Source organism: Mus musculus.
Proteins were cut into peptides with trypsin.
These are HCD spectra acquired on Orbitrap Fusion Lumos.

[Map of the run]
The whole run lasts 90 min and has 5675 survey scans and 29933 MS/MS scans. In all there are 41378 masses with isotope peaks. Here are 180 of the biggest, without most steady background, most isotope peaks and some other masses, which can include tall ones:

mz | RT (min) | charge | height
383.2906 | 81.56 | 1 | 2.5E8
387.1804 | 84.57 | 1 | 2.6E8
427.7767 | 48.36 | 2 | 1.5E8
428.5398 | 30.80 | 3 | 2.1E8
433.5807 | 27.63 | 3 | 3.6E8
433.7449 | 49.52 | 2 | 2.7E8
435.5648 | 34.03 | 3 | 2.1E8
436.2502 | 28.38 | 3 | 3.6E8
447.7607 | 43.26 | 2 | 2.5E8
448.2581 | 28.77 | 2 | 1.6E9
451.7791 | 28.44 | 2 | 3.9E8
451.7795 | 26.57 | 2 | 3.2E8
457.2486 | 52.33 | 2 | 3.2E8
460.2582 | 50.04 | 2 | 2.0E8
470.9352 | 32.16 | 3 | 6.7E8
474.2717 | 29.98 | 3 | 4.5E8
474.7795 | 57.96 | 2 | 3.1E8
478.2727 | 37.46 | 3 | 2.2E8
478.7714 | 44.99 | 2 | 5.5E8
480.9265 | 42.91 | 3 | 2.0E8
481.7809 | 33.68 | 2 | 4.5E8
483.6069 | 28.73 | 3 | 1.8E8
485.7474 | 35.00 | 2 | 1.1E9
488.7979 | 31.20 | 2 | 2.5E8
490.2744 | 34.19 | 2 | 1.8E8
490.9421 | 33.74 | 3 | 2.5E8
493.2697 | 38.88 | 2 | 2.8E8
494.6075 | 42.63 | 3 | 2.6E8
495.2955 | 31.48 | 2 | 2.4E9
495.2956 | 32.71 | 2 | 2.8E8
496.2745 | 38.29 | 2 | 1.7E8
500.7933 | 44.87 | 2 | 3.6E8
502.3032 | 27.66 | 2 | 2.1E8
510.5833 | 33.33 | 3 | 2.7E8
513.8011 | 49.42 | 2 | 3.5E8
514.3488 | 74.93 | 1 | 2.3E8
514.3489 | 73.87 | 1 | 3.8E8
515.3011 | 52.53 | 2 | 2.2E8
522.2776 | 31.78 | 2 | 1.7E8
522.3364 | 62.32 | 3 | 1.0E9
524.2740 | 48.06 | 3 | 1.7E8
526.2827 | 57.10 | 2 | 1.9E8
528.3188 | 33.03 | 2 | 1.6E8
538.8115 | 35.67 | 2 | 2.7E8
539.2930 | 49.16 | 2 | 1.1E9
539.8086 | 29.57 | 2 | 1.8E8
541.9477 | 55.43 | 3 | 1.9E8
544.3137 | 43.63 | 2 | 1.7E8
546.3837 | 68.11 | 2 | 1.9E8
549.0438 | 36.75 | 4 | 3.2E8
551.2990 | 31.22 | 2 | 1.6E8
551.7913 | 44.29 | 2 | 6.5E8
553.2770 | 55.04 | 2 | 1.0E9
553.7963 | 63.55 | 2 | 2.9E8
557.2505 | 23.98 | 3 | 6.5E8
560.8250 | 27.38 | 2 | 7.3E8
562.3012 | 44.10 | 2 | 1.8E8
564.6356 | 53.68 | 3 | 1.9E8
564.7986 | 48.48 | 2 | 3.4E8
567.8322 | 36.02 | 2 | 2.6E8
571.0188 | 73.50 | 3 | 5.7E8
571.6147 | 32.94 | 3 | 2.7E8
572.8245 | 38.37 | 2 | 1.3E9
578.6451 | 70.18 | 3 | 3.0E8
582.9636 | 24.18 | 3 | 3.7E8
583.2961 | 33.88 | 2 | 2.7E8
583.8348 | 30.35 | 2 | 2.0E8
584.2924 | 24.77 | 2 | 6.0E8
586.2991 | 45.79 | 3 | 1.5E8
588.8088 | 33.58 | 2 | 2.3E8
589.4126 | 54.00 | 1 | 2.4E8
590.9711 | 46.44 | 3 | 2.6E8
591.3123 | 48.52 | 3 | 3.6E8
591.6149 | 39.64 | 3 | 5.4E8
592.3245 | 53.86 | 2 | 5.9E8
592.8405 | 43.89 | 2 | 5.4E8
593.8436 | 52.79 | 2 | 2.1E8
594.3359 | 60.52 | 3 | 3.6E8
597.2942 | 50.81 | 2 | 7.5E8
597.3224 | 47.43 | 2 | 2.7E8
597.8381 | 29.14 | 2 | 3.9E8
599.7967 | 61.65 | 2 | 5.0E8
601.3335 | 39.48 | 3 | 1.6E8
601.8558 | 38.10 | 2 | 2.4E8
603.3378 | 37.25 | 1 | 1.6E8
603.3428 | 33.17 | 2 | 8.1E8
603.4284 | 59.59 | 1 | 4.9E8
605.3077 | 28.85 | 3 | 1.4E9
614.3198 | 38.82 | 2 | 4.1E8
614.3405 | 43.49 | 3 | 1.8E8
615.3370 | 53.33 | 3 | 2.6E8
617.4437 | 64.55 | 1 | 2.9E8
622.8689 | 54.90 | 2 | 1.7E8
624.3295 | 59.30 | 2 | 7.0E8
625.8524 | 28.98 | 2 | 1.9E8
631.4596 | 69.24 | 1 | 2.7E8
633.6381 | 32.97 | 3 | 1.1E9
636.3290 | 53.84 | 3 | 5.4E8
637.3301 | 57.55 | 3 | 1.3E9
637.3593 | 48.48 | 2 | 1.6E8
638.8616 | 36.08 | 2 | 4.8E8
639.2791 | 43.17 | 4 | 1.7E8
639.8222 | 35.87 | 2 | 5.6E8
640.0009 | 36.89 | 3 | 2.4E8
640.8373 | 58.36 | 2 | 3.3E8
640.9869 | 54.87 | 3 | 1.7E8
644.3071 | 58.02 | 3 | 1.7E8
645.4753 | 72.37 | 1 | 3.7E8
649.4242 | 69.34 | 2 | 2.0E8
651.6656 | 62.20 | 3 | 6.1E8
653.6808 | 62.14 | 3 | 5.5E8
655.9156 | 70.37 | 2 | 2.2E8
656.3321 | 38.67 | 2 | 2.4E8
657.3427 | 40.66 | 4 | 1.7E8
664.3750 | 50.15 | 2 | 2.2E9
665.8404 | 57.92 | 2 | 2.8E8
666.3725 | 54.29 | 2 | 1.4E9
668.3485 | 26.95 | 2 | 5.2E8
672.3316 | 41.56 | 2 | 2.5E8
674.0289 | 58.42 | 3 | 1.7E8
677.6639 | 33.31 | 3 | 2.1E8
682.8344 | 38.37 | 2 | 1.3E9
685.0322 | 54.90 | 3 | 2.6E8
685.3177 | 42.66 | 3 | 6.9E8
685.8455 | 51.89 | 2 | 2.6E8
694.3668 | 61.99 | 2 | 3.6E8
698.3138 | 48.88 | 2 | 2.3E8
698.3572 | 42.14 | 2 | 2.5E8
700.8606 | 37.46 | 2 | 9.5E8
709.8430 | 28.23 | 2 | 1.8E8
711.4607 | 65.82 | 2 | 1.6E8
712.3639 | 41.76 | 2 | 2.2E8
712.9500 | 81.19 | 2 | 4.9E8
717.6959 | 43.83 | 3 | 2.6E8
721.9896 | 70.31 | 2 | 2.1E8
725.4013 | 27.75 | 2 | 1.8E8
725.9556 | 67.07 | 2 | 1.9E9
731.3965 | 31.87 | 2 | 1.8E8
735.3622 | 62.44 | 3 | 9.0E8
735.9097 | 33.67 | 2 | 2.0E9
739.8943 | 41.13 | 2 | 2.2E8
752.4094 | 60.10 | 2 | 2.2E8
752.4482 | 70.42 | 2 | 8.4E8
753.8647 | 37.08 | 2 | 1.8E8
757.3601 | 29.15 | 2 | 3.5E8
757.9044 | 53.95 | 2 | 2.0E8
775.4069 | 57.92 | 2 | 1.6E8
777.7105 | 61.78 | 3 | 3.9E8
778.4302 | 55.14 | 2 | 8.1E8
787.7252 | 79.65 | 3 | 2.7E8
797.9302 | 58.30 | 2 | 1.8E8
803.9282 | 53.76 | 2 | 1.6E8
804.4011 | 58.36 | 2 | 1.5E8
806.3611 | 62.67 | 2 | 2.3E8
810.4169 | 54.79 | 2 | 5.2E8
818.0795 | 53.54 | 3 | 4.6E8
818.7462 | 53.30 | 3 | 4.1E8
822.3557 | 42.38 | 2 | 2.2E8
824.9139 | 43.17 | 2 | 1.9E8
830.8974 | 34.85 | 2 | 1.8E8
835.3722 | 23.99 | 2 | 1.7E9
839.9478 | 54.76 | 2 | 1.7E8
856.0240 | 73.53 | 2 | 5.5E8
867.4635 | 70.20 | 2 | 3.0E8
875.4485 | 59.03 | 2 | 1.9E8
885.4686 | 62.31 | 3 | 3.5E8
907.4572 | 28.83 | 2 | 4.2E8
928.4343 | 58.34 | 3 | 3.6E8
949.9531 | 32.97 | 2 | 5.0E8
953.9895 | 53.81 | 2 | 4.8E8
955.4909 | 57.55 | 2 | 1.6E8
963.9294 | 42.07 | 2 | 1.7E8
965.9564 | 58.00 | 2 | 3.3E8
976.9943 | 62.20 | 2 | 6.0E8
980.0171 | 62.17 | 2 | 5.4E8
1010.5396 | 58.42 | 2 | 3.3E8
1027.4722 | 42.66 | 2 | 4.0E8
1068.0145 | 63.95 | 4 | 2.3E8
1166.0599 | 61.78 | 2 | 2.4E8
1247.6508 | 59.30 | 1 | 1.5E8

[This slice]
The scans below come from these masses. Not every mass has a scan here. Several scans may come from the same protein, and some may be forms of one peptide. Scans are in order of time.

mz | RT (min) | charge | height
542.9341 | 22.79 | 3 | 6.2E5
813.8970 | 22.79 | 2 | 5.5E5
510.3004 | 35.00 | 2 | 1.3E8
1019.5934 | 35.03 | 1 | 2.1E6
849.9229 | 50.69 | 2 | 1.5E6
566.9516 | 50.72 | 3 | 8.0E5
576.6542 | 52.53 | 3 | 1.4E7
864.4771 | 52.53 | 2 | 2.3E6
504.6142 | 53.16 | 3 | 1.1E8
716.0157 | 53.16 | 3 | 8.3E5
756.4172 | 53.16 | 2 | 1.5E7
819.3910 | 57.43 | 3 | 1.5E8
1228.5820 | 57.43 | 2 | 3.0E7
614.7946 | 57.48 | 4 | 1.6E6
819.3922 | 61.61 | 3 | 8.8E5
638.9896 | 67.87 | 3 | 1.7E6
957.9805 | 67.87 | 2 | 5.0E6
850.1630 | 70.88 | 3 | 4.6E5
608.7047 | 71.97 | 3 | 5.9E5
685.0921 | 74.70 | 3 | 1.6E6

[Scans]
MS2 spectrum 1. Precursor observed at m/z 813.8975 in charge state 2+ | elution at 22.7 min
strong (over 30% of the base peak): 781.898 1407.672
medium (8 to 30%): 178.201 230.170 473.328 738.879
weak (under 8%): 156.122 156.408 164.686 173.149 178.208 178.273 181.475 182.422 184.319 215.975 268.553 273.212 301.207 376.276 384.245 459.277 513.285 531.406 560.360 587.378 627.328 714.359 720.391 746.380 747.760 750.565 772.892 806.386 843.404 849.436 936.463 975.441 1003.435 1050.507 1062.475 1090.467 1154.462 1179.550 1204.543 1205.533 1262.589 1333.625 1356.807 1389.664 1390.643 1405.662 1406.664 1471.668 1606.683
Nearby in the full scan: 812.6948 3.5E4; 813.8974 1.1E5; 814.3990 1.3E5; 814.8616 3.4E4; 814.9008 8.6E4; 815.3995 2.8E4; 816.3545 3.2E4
Putative IDs: {"[TMT6plex]-AM[Oxidation]ENSEC[Carbamidomethyl]SPK[TMT6plex]": "99%"}
Explained peaks: 230.170 tag ion, 273.212 a1, 301.207 b1, 376.276 y1, 384.245 b2-CH4SO, 473.328 y2, 513.285 b3-CH4SO, 560.360 y3, 627.328 b4-CH4SO, 714.359 b5-CH4SO, 720.391 y4, 781.898 parent-CH4SO(2+), 843.404 b6-CH4SO, 849.436 y5, 936.463 y6, 1003.435 b7-CH4SO, 1050.507 y7, 1090.467 b8-CH4SO, 1154.462 b8, 1179.550 y8, 1262.589 y9-CH4SO

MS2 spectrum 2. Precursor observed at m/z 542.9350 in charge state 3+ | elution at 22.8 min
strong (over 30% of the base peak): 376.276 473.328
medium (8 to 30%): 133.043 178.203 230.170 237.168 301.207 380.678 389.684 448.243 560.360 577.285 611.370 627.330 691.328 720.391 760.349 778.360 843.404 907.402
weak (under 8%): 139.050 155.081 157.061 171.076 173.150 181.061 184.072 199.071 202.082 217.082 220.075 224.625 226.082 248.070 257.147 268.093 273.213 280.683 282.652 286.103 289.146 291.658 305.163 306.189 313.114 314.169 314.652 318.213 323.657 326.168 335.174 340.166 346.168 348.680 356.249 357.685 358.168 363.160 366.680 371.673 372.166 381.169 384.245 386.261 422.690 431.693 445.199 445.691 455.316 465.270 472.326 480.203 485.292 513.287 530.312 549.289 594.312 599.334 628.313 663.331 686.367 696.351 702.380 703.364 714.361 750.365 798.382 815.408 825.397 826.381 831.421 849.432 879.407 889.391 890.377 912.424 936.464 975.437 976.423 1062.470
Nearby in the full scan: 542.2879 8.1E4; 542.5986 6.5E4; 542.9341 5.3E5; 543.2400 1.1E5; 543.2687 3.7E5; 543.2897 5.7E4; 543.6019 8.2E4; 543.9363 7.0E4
The same neutral mass as scan 1, at another charge and at about the same time. Shared peaks include scan 1's b1, y1, y2, y3, y4, y5 and y6.
Putative IDs: {"[TMT6plex]-AM[Oxidation]ENSEC[Carbamidomethyl]SPK[TMT6plex]": "99%"}
Explained peaks: 133.043 immonium C(cam), 184.072 internal NS-H2O, 199.071 internal SE-H2O, 202.082 internal NS, 217.082 internal SE, 220.075 internal C[Carbamidomethyl]S-CO, 230.170 tag ion, 237.168 y2(2+), 248.070 internal C[Carbamidomethyl]S, 273.213 a1, 280.683 y3(2+), 301.207 b1, 376.276 y1, 384.245 b2-CH4SO, 448.243 b2, 455.316 y2-H2O, 473.328 y2, 513.287 b3-CH4SO, 549.289 a3, 560.360 y3, 577.285 b3, 627.330 b4-CH4SO, 663.331 a4, 691.328 b4, 702.380 y4-H2O, 703.364 y4-NH3, 714.361 b5-CH4SO, 720.391 y4, 750.365 a5, 760.349 b5-H2O, 778.360 b5, 831.421 y5-H2O, 843.404 b6-CH4SO, 849.432 y5, 879.407 a6, 889.391 b6-H2O, 890.377 b6-NH3, 907.402 b6, 936.464 y6

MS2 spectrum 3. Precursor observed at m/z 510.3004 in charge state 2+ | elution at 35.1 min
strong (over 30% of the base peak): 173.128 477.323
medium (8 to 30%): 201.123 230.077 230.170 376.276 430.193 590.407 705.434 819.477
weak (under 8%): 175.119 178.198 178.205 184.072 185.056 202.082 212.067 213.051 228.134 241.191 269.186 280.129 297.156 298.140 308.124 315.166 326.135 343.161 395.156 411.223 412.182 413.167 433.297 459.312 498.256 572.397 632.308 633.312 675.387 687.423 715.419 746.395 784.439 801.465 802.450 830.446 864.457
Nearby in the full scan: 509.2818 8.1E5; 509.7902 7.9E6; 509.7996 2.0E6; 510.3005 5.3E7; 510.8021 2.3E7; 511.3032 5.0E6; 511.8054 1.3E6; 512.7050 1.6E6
Putative IDs: {"SLNDITK[TMT6plex]": "99%"}
Explained peaks: 173.128 a2, 201.123 b2, 202.082 internal ND-CO, 228.134 internal LN, 230.077 internal ND, 230.170 tag ion, 297.156 b3-H2O, 298.140 b3-NH3, 315.166 b3, 343.161 internal LND, 376.276 y1, 412.182 b4-H2O, 413.167 b4-NH3, 430.193 b4, 459.312 y2-H2O, 477.323 y2, 572.397 y3-H2O, 590.407 y3, 687.423 y4-H2O, 705.434 y4, 801.465 y5-H2O, 802.450 y5-NH3, 819.477 y5

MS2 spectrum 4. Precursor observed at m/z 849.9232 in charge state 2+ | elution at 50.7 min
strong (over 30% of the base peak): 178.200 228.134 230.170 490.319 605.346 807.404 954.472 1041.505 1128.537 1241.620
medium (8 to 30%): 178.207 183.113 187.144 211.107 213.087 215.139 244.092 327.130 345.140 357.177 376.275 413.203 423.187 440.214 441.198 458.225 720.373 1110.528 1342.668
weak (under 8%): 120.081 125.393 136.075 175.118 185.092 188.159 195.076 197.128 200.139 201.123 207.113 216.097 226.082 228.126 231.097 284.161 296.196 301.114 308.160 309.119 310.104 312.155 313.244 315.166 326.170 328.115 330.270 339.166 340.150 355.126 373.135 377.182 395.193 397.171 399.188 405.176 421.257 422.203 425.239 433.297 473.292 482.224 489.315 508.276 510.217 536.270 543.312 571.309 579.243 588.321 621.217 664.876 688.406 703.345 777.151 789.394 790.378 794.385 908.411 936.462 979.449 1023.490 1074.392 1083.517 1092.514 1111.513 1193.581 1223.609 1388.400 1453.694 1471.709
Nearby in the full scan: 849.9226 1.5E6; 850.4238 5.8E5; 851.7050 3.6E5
Putative IDs: {"LNETLSSFSDDNK[TMT6plex]": "99%"}
Explained peaks: 120.081 immonium F, 183.113 internal LS-H2O, 187.144 internal TL-CO, 197.128 internal TL-H2O, 200.139 a2, 201.123 internal LS, 211.107 b2-NH3, 213.087 internal ET-H2O, 215.139 internal TL, 216.097 internal NE-CO, 226.082 internal NE-H2O, 228.134 b2, 230.170 tag ion, 231.097 internal ET, 244.092 internal NE, 327.130 internal NET-H2O, 339.166 b3-H2O, 340.150 b3-NH3, 345.140 internal NET, 357.177 b3, 376.275 y1, 440.214 b4-H2O, 441.198 b4-NH3, 458.225 b4, 473.292 y2-NH3, 490.319 y2, 543.312 a5, 571.309 b5, 588.321 y3-NH3, 605.346 y3, 703.345 y4-NH3, 720.373 y4, 789.394 y5-H2O, 790.378 y5-NH3, 807.404 y5, 936.462 y6-H2O, 954.472 y6, 1023.490 y7-H2O, 1041.505 y7, 1110.528 y8-H2O, 1111.513 y8-NH3, 1128.537 y8, 1223.609 y9-H2O, 1241.620 y9, 1342.668 y10, 1453.694 y11-H2O, 1471.709 y11

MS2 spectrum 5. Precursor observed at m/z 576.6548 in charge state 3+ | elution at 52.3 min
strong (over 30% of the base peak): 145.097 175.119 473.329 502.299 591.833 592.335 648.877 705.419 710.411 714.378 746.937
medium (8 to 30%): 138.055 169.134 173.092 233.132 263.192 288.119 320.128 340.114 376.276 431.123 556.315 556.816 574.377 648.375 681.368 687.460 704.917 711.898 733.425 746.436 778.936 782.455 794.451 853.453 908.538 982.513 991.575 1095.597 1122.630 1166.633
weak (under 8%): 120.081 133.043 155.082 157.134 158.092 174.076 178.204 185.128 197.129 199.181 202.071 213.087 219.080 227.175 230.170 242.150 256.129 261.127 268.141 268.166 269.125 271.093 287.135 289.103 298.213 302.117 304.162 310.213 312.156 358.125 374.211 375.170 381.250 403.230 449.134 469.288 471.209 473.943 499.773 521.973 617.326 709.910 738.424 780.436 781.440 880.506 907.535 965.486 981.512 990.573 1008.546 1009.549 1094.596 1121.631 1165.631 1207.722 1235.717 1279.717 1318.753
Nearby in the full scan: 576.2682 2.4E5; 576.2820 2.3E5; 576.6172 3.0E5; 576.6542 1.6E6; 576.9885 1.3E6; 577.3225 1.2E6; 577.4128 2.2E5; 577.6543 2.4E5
Putative IDs: {"TAM[Oxidation]LLALQRPDVVER": "99%"}
Explained peaks: 145.097 a2, 155.082 b2-H2O, 158.092 y1-NH3, 173.092 b2, 175.119 y1, 256.129 b3-CH4SO, 287.135 y2-NH3, 298.213 internal LLA, 302.117 b3-H2O, 304.162 y2, 312.156 internal PDV, 320.128 b3, 374.211 internal M[Oxidation]LL, 403.230 y3, 469.288 internal ALQR, 499.773 y8(2+), 502.299 y4, 556.315 b10(2+), 591.833 y10(2+), 648.375 y11(2+), 704.917 y12(2+), 714.378 y6, 853.453 y7-NH3, 981.512 y8-NH3, 1094.596 b10-NH3, 1165.631 y10-NH3

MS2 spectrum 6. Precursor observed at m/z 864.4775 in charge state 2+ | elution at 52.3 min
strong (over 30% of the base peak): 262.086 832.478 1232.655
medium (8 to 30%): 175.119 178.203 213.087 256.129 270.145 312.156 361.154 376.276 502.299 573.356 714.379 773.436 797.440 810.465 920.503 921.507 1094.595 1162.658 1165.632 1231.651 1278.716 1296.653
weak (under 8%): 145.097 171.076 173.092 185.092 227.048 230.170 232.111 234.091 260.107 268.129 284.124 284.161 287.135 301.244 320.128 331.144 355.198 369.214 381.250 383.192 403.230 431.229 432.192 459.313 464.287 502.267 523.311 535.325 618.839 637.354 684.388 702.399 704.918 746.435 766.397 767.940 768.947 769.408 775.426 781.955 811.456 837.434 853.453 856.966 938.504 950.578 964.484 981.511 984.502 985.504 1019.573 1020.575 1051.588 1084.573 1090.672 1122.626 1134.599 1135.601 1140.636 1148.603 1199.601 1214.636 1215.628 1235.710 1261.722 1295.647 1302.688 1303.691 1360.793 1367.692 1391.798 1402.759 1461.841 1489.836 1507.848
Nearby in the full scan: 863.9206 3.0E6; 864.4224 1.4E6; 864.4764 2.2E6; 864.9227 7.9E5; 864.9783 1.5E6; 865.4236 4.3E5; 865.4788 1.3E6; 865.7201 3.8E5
The same neutral mass as scan 5, in a different charge state and at about the same time. Shared peaks include that scan's b2, b3, y1, y3, y4, y6 and y12(2+).
Putative IDs: {"TAM[Oxidation]LLALQRPDVVER": "85%"}
Explained peaks: 145.097 a2, 173.092 b2, 175.119 y1, 256.129 b3-CH4SO, 287.135 y2-NH3, 320.128 b3, 369.214 b4-CH4SO, 403.230 y3, 502.299 y4, 704.918 y12(2+), 714.379 y6, 832.478 parent-CH4SO(2+), 853.453 y7-NH3, 950.578 b9-CH4SO, 981.511 y8-NH3, 1094.595 b10-NH3, 1162.658 b11-CH4SO, 1165.632 y10-NH3, 1261.722 b12-CH4SO, 1278.716 y11-NH3, 1360.793 b13-CH4SO, 1391.798 y12-NH3, 1489.836 b14-CH4SO

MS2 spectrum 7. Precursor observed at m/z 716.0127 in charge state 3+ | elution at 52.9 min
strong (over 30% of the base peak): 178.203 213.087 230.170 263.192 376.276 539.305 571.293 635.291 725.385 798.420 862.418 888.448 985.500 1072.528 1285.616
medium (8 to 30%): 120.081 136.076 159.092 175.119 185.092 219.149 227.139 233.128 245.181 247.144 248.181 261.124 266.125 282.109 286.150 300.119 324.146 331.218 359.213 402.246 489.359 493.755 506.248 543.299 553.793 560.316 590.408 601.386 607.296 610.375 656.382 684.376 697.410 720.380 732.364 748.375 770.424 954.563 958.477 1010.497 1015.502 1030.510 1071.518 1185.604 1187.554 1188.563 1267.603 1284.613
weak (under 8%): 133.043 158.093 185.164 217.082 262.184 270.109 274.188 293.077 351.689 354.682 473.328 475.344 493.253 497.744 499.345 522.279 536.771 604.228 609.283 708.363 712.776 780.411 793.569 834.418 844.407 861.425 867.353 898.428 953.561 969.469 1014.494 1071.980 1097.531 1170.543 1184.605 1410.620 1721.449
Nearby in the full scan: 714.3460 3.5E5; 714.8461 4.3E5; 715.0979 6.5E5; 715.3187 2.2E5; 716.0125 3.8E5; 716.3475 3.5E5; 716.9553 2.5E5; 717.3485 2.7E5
Putative IDs: {"[TMT6plex]-EM[Oxidation]ELNPDSPYWHQVR": "99%"}
Explained peaks: 136.076 immonium Y, 158.093 y1-NH3, 159.092 immonium W, 175.119 y1, 185.092 internal SP, 213.087 internal PD, 230.170 tag ion, 233.128 internal PY-CO, 261.124 internal PY, 266.125 internal HQ, 274.188 y2, 282.109 internal PDS-H2O, 300.119 internal PDS, 324.146 internal WH, 331.218 a1, 354.682 y5-NH3(2+), 359.213 b1, 402.246 y3, 493.253 y7(2+), 506.248 b2, 522.279 y4-NH3, 536.771 y8(2+), 539.305 y4, 571.293 b3-CH4SO, 607.296 a3, 635.291 b3, 684.376 b4-CH4SO, 708.363 y5-NH3, 720.380 a4, 725.385 y5, 748.375 b4, 798.420 b5-CH4SO, 834.418 a5, 844.407 b5-H2O, 862.418 b5, 888.448 y6, 985.500 y7, 1010.497 b7-CH4SO, 1072.528 y8, 1097.531 b8-CH4SO, 1170.543 y9-NH3, 1187.554 y9, 1188.563 y9 iso1, 1284.613 y10

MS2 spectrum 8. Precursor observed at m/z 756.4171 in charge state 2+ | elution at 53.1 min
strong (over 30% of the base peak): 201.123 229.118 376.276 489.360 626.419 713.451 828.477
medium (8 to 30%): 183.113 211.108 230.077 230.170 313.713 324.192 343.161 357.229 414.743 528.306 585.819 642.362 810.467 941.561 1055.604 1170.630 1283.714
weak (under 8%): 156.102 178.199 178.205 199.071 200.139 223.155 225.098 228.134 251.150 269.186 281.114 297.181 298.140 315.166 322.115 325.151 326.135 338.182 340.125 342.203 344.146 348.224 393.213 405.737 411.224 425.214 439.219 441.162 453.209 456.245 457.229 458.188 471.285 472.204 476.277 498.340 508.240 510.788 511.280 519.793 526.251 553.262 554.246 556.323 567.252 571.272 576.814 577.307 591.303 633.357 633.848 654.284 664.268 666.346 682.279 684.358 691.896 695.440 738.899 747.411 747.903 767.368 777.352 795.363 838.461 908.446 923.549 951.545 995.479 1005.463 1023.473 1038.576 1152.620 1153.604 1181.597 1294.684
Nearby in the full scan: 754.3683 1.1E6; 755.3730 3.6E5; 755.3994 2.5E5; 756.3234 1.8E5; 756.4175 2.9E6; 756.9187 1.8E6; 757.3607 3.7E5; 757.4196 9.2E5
Putative IDs: {"EVLDNLDSHLK[TMT6plex]": "99%"}
Explained peaks: 200.139 internal NL-CO, 201.123 a2, 211.108 b2-H2O, 223.155 internal HL-CO, 225.098 internal SH, 228.134 internal NL, 229.118 b2, 230.077 internal DN, 230.170 tag ion, 251.150 internal HL, 322.115 internal DSH-H2O, 324.192 b3-H2O, 338.182 internal SHL, 340.125 internal DSH, 342.203 b3, 343.161 internal LDN, 376.276 y1, 405.737 y5-H2O(2+), 414.743 y5(2+), 439.219 b4-H2O, 453.209 internal LDSH, 456.245 internal LDNL, 457.229 b4, 458.188 internal DNLD, 471.285 y6(2+), 489.360 y2, 519.793 y7-NH3(2+), 528.306 y7(2+), 553.262 b5-H2O, 554.246 b5-NH3, 571.272 b5, 576.814 y8-H2O(2+), 577.307 y8-NH3(2+), 585.819 y8(2+), 626.419 y3, 633.357 y9-H2O(2+), 633.848 y9-NH3(2+), 642.362 y9(2+), 666.346 b6-H2O, 684.358 b6, 691.896 y10(2+), 695.440 y4-H2O, 713.451 y4, 747.411 parent-H2O(2+), 747.903 parent-NH3(2+), 810.467 y5-H2O, 828.477 y5, 923.549 y6-H2O, 941.561 y6, 995.479 a9, 1005.463 b9-H2O, 1023.473 b9, 1038.576 y7-NH3, 1055.604 y7, 1152.620 y8-H2O, 1153.604 y8-NH3, 1170.630 y8, 1283.714 y9

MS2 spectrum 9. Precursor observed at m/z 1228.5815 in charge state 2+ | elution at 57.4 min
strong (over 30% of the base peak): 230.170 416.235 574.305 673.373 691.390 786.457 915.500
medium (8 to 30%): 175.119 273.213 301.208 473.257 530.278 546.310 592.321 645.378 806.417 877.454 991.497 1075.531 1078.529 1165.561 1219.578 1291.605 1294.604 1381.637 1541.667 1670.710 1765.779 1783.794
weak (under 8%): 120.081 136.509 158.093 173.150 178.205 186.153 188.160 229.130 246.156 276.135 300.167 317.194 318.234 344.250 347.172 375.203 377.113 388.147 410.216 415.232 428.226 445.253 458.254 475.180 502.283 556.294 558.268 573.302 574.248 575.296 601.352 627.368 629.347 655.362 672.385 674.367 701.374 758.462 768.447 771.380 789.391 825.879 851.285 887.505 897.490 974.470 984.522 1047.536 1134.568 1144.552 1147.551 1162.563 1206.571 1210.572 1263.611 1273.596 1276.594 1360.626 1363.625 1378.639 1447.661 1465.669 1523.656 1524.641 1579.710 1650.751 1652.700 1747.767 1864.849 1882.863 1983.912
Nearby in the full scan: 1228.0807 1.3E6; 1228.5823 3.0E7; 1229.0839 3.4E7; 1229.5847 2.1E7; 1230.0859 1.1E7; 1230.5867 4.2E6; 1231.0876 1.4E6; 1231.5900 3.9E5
Putative IDs: {"[TMT6plex]-ADGTVLEC[Carbamidomethyl]SESSNADVFQAAR": "99%"}
Explained peaks: 120.081 immonium F, 158.093 y1-NH3, 175.119 y1, 229.130 y2-NH3, 230.170 tag ion, 246.156 y2, 273.213 a1, 276.135 internal FQ, 300.167 y3-NH3, 301.208 b1, 317.194 y3, 347.172 internal FQA, 375.203 internal VFQ, 377.113 internal EC[Carbamidomethyl]S, 388.147 internal SNAD, 416.235 b2, 428.226 y4-NH3, 445.253 y4, 473.257 b3, 546.310 a4, 556.294 b4-H2O, 574.305 b4, 575.296 y5-NH3, 592.321 y5, 645.378 a5, 655.362 b5-H2O, 673.373 b5, 674.367 y6-NH3, 691.390 y6, 758.462 a6, 768.447 b6-H2O, 786.457 b6, 789.391 y7-NH3, 806.417 y7, 877.454 y8, 887.505 a7, 897.490 b7-H2O, 915.500 b7, 974.470 y9-NH3, 991.497 y9, 1047.536 a8, 1075.531 b8, 1078.529 y10, 1134.568 a9, 1144.552 b9-H2O, 1147.551 y11-H2O, 1162.563 b9, 1165.561 y11, 1219.578 parent-H2O(2+), 1263.611 a10, 1273.596 b10-H2O, 1276.594 y12-H2O, 1291.605 b10, 1294.604 y12, 1360.626 b11-H2O, 1363.625 y13-H2O, 1378.639 b11, 1381.637 y13, 1447.661 b12-H2O, 1465.669 b12, 1523.656 y14-H2O, 1524.641 y14-NH3, 1541.667 y14, 1579.710 b13, 1650.751 b14, 1652.700 y15-H2O, 1670.710 y15, 1747.767 b15-H2O, 1765.779 b15, 1783.794 y16, 1864.849 b16, 1882.863 y17, 1983.912 y18

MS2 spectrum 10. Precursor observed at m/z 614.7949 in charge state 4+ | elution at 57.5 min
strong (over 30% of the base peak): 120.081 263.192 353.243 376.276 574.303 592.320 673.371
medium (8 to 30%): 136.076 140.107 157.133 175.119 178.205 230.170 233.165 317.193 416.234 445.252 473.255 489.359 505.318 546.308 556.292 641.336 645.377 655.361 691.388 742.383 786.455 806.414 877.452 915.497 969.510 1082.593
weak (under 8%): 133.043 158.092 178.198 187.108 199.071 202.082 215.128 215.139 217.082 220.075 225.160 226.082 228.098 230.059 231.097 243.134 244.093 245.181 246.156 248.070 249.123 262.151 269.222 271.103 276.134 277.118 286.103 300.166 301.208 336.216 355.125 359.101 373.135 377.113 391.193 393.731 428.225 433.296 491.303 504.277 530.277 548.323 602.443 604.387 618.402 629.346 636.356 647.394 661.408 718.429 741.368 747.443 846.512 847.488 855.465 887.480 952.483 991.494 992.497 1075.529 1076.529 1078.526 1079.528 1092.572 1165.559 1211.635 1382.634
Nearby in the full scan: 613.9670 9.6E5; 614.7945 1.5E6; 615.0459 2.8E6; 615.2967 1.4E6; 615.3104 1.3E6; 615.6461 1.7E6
The same neutral mass as scan 9, in a different charge state and at about the same time. The peaks in common include that scan's y4, y5, y6, y7, y8, y9, y10 and y11.
Putative IDs: {"[TMT6plex]-ADGTVLEC[Carbamidomethyl]SESSNADVFQAAR": "99%"}
Explained peaks: 120.081 immonium F, 133.043 immonium C(cam), 158.092 y1-NH3, 175.119 y1, 199.071 internal SE-H2O, 202.082 internal SN, 215.139 internal LE-CO, 217.082 internal SE, 220.075 internal C[Carbamidomethyl]S-CO, 230.059 internal C[Carbamidomethyl]S-H2O, 230.170 tag ion, 243.134 internal LE, 246.156 y2, 248.070 internal C[Carbamidomethyl]S, 276.134 internal FQ, 300.166 y3-NH3, 301.208 b1, 317.193 y3, 359.101 internal EC[Carbamidomethyl]S-H2O, 377.113 internal EC[Carbamidomethyl]S, 416.234 b2, 428.225 y4-NH3, 445.252 y4, 473.255 b3, 546.308 a4, 556.292 b4-H2O, 574.303 b4, 592.320 y5, 645.377 a5, 655.361 b5-H2O, 673.371 b5, 691.388 y6, 786.455 b6, 806.414 y7, 877.452 y8, 915.497 b7, 991.494 y9, 992.497 y9 iso1, 1075.529 b8, 1076.529 b8 iso1, 1078.526 y10, 1165.559 y11

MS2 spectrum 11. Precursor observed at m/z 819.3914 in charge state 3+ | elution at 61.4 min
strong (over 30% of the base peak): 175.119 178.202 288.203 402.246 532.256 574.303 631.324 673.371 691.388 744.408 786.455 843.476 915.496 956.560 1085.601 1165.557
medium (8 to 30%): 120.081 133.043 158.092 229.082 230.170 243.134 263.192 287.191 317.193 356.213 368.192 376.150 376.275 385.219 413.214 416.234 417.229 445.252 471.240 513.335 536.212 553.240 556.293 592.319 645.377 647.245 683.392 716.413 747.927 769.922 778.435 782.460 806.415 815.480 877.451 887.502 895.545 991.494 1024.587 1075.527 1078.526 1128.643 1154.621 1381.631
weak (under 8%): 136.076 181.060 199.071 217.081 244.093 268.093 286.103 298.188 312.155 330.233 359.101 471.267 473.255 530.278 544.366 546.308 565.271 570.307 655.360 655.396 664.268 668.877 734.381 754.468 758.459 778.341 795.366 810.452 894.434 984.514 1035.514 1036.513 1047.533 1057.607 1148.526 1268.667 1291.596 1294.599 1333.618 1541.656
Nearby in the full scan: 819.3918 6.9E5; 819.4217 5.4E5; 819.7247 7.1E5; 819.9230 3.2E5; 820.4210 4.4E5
The same neutral mass as scan 10, in a different charge state, but 4 min later. The peaks in common include that scan's y4, y5, y6, y7, y8, y9, y10 and y11.
Putative IDs: {"[TMT6plex]-ADGTVLEC[Carbamidomethyl]SESSNADVFQAAR": "99%"}
Explained peaks: 120.081 immonium F, 133.043 immonium C(cam), 158.092 y1-NH3, 175.119 y1, 230.170 tag ion, 317.193 y3, 416.234 b2, 445.252 y4, 473.255 b3, 546.308 a4, 556.293 b4-H2O, 574.303 b4, 592.319 y5, 645.377 a5, 655.360 b5-H2O, 673.371 b5, 691.388 y6, 758.459 a6, 786.455 b6, 806.415 y7, 877.451 y8, 887.502 a7, 915.496 b7, 991.494 y9, 1047.533 a8, 1075.527 b8, 1078.526 y10, 1148.526 y11-NH3, 1165.557 y11, 1291.596 b10, 1294.599 y12, 1381.631 y13, 1541.656 y14

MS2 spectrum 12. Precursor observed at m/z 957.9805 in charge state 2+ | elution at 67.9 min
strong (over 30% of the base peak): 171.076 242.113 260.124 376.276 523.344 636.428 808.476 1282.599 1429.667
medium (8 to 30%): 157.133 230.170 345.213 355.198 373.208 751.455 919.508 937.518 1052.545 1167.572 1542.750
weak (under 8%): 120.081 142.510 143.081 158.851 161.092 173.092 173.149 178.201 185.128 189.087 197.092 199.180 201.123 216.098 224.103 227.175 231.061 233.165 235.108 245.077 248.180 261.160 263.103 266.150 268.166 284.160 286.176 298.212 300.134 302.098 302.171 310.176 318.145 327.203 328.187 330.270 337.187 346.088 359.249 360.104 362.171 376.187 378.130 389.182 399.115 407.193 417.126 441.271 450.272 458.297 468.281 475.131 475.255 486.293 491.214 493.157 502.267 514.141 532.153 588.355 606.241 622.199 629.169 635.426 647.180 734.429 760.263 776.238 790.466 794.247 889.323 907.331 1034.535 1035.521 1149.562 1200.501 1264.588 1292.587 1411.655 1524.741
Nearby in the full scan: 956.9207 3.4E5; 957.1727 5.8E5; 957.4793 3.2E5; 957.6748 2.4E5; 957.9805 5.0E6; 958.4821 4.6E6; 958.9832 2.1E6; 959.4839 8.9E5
Putative IDs: {"STAIIFDDDEGDLFK[TMT6plex]": "99%"}
Explained peaks: 120.081 immonium F, 157.133 internal AI-CO, 161.092 a2, 171.076 b2-H2O, 173.092 internal TA, 185.128 internal AI, 189.087 b2, 199.180 internal II-CO, 227.175 internal II, 230.170 tag ion, 231.061 internal DD, 233.165 internal IF-CO, 235.108 internal FD-CO, 242.113 b3-H2O, 245.077 internal DE, 260.124 b3, 261.160 internal IF, 263.103 internal FD, 268.166 internal TAI-H2O, 286.176 internal TAI, 298.212 internal AII, 302.098 internal DEG, 345.213 a4, 346.088 internal DDD, 355.198 b4-H2O, 359.249 y1-NH3, 360.104 internal DDE, 373.208 b4, 376.187 internal IFD, 376.276 y1, 378.130 internal FDD, 417.126 internal DDEG, 458.297 a5, 468.281 b5-H2O, 475.131 internal DDDE, 486.293 b5, 491.214 internal IFDD, 493.157 internal FDDD, 523.344 y2, 636.428 y3, 734.429 y4-NH3, 751.455 y4, 790.466 y5-H2O, 808.476 y5, 919.508 y6-H2O, 937.518 y6, 1034.535 y7-H2O, 1035.521 y7-NH3, 1052.545 y7, 1149.562 y8-H2O, 1167.572 y8, 1264.588 y9-H2O, 1282.599 y9, 1411.655 y10-H2O, 1429.667 y10, 1524.741 y11-H2O, 1542.750 y11

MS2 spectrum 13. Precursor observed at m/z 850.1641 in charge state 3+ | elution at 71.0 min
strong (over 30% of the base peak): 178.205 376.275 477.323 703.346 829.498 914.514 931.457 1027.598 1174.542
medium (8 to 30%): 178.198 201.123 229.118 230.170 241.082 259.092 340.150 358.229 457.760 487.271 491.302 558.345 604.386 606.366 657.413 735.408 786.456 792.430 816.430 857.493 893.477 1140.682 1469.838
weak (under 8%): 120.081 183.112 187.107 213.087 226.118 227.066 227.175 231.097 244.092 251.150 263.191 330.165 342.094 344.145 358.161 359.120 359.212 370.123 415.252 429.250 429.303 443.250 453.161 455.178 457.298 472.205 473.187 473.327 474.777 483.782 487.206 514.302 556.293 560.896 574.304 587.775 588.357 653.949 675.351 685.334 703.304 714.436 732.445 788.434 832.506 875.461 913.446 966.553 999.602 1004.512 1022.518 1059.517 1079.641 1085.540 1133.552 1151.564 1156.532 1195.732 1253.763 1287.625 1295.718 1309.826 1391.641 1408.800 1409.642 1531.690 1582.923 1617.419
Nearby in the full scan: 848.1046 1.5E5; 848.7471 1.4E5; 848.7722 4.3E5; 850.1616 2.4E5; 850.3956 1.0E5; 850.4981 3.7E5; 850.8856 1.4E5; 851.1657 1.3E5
Putative IDs: {"[TMT6plex]-QVTVEAGILLTDLHPQLDK[TMT6plex]": "99%"}
Explained peaks: 230.170 tag ion, 330.165 internal TVE, 358.229 b1, 376.275 y1, 415.252 y5(2+), 429.303 a2, 443.250 internal LLTD, 457.298 b2, 474.777 y6-H2O(2+), 483.782 y6(2+), 491.302 y2, 558.345 b3, 604.386 y3, 657.413 b4, 714.436 y4-H2O, 732.445 y4, 786.456 b5, 829.498 y5, 857.493 b6, 914.514 b7, 966.553 y6, 999.602 a8, 1027.598 b8, 1079.641 y7, 1140.682 b9, 1253.763 b10, 1295.718 y9, 1408.800 y10, 1469.838 b12, 1582.923 b13
Looks chimeric with: [TMT6plex]-EQSELDQDLEDVEEVEEEETGEETK[TMT6plex], charge 4, m/z 849.90; its peaks: 477.323 y2, 487.271 b2, 574.304 b3, 606.366 y3, 703.346 b4, 735.408 y4, 792.430 y5, 816.430 b5, 893.477 y6, 931.457 b6, 1022.518 y7, 1059.517 b7, 1151.564 y8, 1174.542 b8, 1287.625 b9, 1409.642 y10, 1531.690 b11

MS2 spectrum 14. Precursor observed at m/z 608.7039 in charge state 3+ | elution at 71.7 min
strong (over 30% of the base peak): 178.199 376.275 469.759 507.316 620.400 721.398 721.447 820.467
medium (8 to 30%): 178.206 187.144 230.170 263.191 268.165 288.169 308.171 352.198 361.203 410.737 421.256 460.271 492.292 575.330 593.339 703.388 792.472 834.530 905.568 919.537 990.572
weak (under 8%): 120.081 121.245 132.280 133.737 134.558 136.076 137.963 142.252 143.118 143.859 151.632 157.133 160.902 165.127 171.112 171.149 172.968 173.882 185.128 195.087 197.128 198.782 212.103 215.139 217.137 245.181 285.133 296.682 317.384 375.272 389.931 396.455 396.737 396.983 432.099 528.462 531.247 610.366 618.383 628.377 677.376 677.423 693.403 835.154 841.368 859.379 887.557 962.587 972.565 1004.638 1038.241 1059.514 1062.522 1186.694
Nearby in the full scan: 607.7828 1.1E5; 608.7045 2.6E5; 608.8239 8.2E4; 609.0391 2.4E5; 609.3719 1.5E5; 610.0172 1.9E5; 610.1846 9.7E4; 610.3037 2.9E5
Putative IDs: {"HGILATQVVALTLMK[TMT6plex]": "99%"}
Explained peaks: 143.118 internal GI-CO, 157.133 internal LA-CO, 171.112 internal GI, 185.128 internal LA, 187.144 internal LT-CO, 195.087 b2, 197.128 internal LT-H2O, 215.139 internal LT, 230.170 tag ion, 288.169 b6-H2O(2+), 308.171 b3, 352.198 b7-H2O(2+), 361.203 b7(2+), 376.275 y1, 410.737 b8(2+), 421.256 b4, 460.271 b9(2+), 492.292 b5, 507.316 y2, 575.330 b6-H2O, 593.339 b6, 620.400 y3, 693.403 a7, 703.388 b7-H2O, 721.398 b7, 721.447 y4, 792.472 a8, 820.467 b8, 834.530 y5, 887.557 y6-H2O, 905.568 y6, 919.537 b9, 972.565 b10-H2O, 990.572 b10, 1004.638 y7, 1186.694 b12-H2O

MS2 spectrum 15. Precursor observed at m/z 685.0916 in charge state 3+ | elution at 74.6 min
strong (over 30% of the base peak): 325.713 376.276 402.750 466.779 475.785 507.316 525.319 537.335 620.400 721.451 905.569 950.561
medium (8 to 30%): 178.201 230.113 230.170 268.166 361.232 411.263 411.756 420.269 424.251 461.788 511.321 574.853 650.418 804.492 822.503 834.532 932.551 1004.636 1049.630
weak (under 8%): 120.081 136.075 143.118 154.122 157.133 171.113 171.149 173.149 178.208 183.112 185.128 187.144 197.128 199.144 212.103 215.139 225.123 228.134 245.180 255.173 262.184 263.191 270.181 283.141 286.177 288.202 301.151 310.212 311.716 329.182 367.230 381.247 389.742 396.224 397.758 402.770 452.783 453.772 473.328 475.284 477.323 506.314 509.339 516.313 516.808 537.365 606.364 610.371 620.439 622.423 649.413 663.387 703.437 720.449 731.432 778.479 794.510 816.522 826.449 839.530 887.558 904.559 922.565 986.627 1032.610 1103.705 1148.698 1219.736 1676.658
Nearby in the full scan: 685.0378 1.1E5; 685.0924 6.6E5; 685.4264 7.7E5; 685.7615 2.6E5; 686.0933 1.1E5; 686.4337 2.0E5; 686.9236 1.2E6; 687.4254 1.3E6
Compared with scan 14, the neutral mass is about 229.16 Da heavier. The peaks in common include that scan's y1, y2, y3, y5, y6 and y7. Moved by the same mass: that scan's b2 to 424.251, b3 to 537.335, b4 to 650.418, b5 to 721.451, b6 to 822.503.
Putative IDs: {"[TMT6plex]-HGILATQVVALTLMK[TMT6plex]": "99%"}
Explained peaks: 143.118 internal GI-CO, 157.133 internal LA-CO, 171.113 internal GI, 171.149 internal VV-CO, 185.128 internal LA, 187.144 internal LT-CO, 197.128 internal LT-H2O, 199.144 internal VV, 212.103 internal TQ-H2O, 215.139 internal LT, 228.134 internal QV, 230.113 internal TQ, 230.170 tag ion, 268.166 internal LAT-H2O, 270.181 internal VVA, 283.141 internal ATQ-H2O, 286.177 internal LAT, 301.151 internal ATQ, 325.713 b4(2+), 329.182 internal TQV, 361.232 b5(2+), 367.230 b1, 376.276 y1, 402.750 b6-H2O(2+), 411.756 b6(2+), 424.251 b2, 466.779 b7-H2O(2+), 475.785 b7(2+), 506.314 y12(3+), 507.316 y2, 509.339 a3, 516.313 b8-H2O(2+), 516.808 b8-NH3(2+), 525.319 b8(2+), 537.335 b3, 574.853 b9(2+), 610.371 b10(2+), 620.400 y3, 622.423 a4, 650.418 b4, 703.437 y4-H2O, 721.451 b5, 794.510 a6, 804.492 b6-H2O, 816.522 y5-H2O, 822.503 b6, 834.532 y5, 887.558 y6-H2O, 905.569 y6, 922.565 a7, 932.551 b7-H2O, 950.561 b7, 986.627 y7-H2O, 1004.636 y7, 1032.610 b8-NH3, 1049.630 b8, 1103.705 y8, 1148.698 b9, 1219.736 b10

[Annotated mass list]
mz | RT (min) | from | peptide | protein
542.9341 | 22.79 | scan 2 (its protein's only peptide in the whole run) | [TMT6plex]-AM[Oxidation]ENSEC[Carbamidomethyl]SPK[TMT6plex] | Clps (rests on one peptide)
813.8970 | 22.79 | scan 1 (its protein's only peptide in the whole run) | [TMT6plex]-AM[Oxidation]ENSEC[Carbamidomethyl]SPK[TMT6plex] | Clps (rests on one peptide)
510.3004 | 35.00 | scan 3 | SLNDITK[TMT6plex] | Atp5po
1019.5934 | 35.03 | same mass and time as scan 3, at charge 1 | SLNDITK[TMT6plex] | Atp5po
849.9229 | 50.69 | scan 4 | LNETLSSFSDDNK[TMT6plex] | Usp47
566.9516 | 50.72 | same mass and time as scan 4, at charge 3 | LNETLSSFSDDNK[TMT6plex] | Usp47
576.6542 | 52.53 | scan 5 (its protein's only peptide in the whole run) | TAM[Oxidation]LLALQRPDVVER | Abhd11 (rests on one peptide)
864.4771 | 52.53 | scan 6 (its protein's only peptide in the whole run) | TAM[Oxidation]LLALQRPDVVER | Abhd11 (rests on one peptide)
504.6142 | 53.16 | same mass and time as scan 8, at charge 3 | EVLDNLDSHLK[TMT6plex] | Gulo
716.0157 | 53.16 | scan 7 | [TMT6plex]-EM[Oxidation]ELNPDSPYWHQVR | Plbd2
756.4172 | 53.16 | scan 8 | EVLDNLDSHLK[TMT6plex] | Gulo
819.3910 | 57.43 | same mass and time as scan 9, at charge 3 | [TMT6plex]-ADGTVLEC[Carbamidomethyl]SESSNADVFQAAR | Gulo
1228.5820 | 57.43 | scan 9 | [TMT6plex]-ADGTVLEC[Carbamidomethyl]SESSNADVFQAAR | Gulo
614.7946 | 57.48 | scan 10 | [TMT6plex]-ADGTVLEC[Carbamidomethyl]SESSNADVFQAAR | Gulo
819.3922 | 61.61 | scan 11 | [TMT6plex]-ADGTVLEC[Carbamidomethyl]SESSNADVFQAAR | Gulo
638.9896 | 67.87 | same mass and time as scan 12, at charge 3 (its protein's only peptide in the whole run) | STAIIFDDDEGDLFK[TMT6plex] | Washc2 (rests on one peptide)
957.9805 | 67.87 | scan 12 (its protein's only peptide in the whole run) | STAIIFDDDEGDLFK[TMT6plex] | Washc2 (rests on one peptide)
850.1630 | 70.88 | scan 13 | [TMT6plex]-QVTVEAGILLTDLHPQLDK[TMT6plex] | Gulo
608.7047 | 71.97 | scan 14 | HGILATQVVALTLMK[TMT6plex] | Gulo
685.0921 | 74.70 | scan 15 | [TMT6plex]-HGILATQVVALTLMK[TMT6plex] | Gulo

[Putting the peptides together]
- Scans 8, 9, 10, 11, 13, 14 and 15: 4 peptides of L-gulonolactone oxidase (Gulo, P58710). These scans cover residues 84-102, 133-168 and 201-211 of its 440 residues.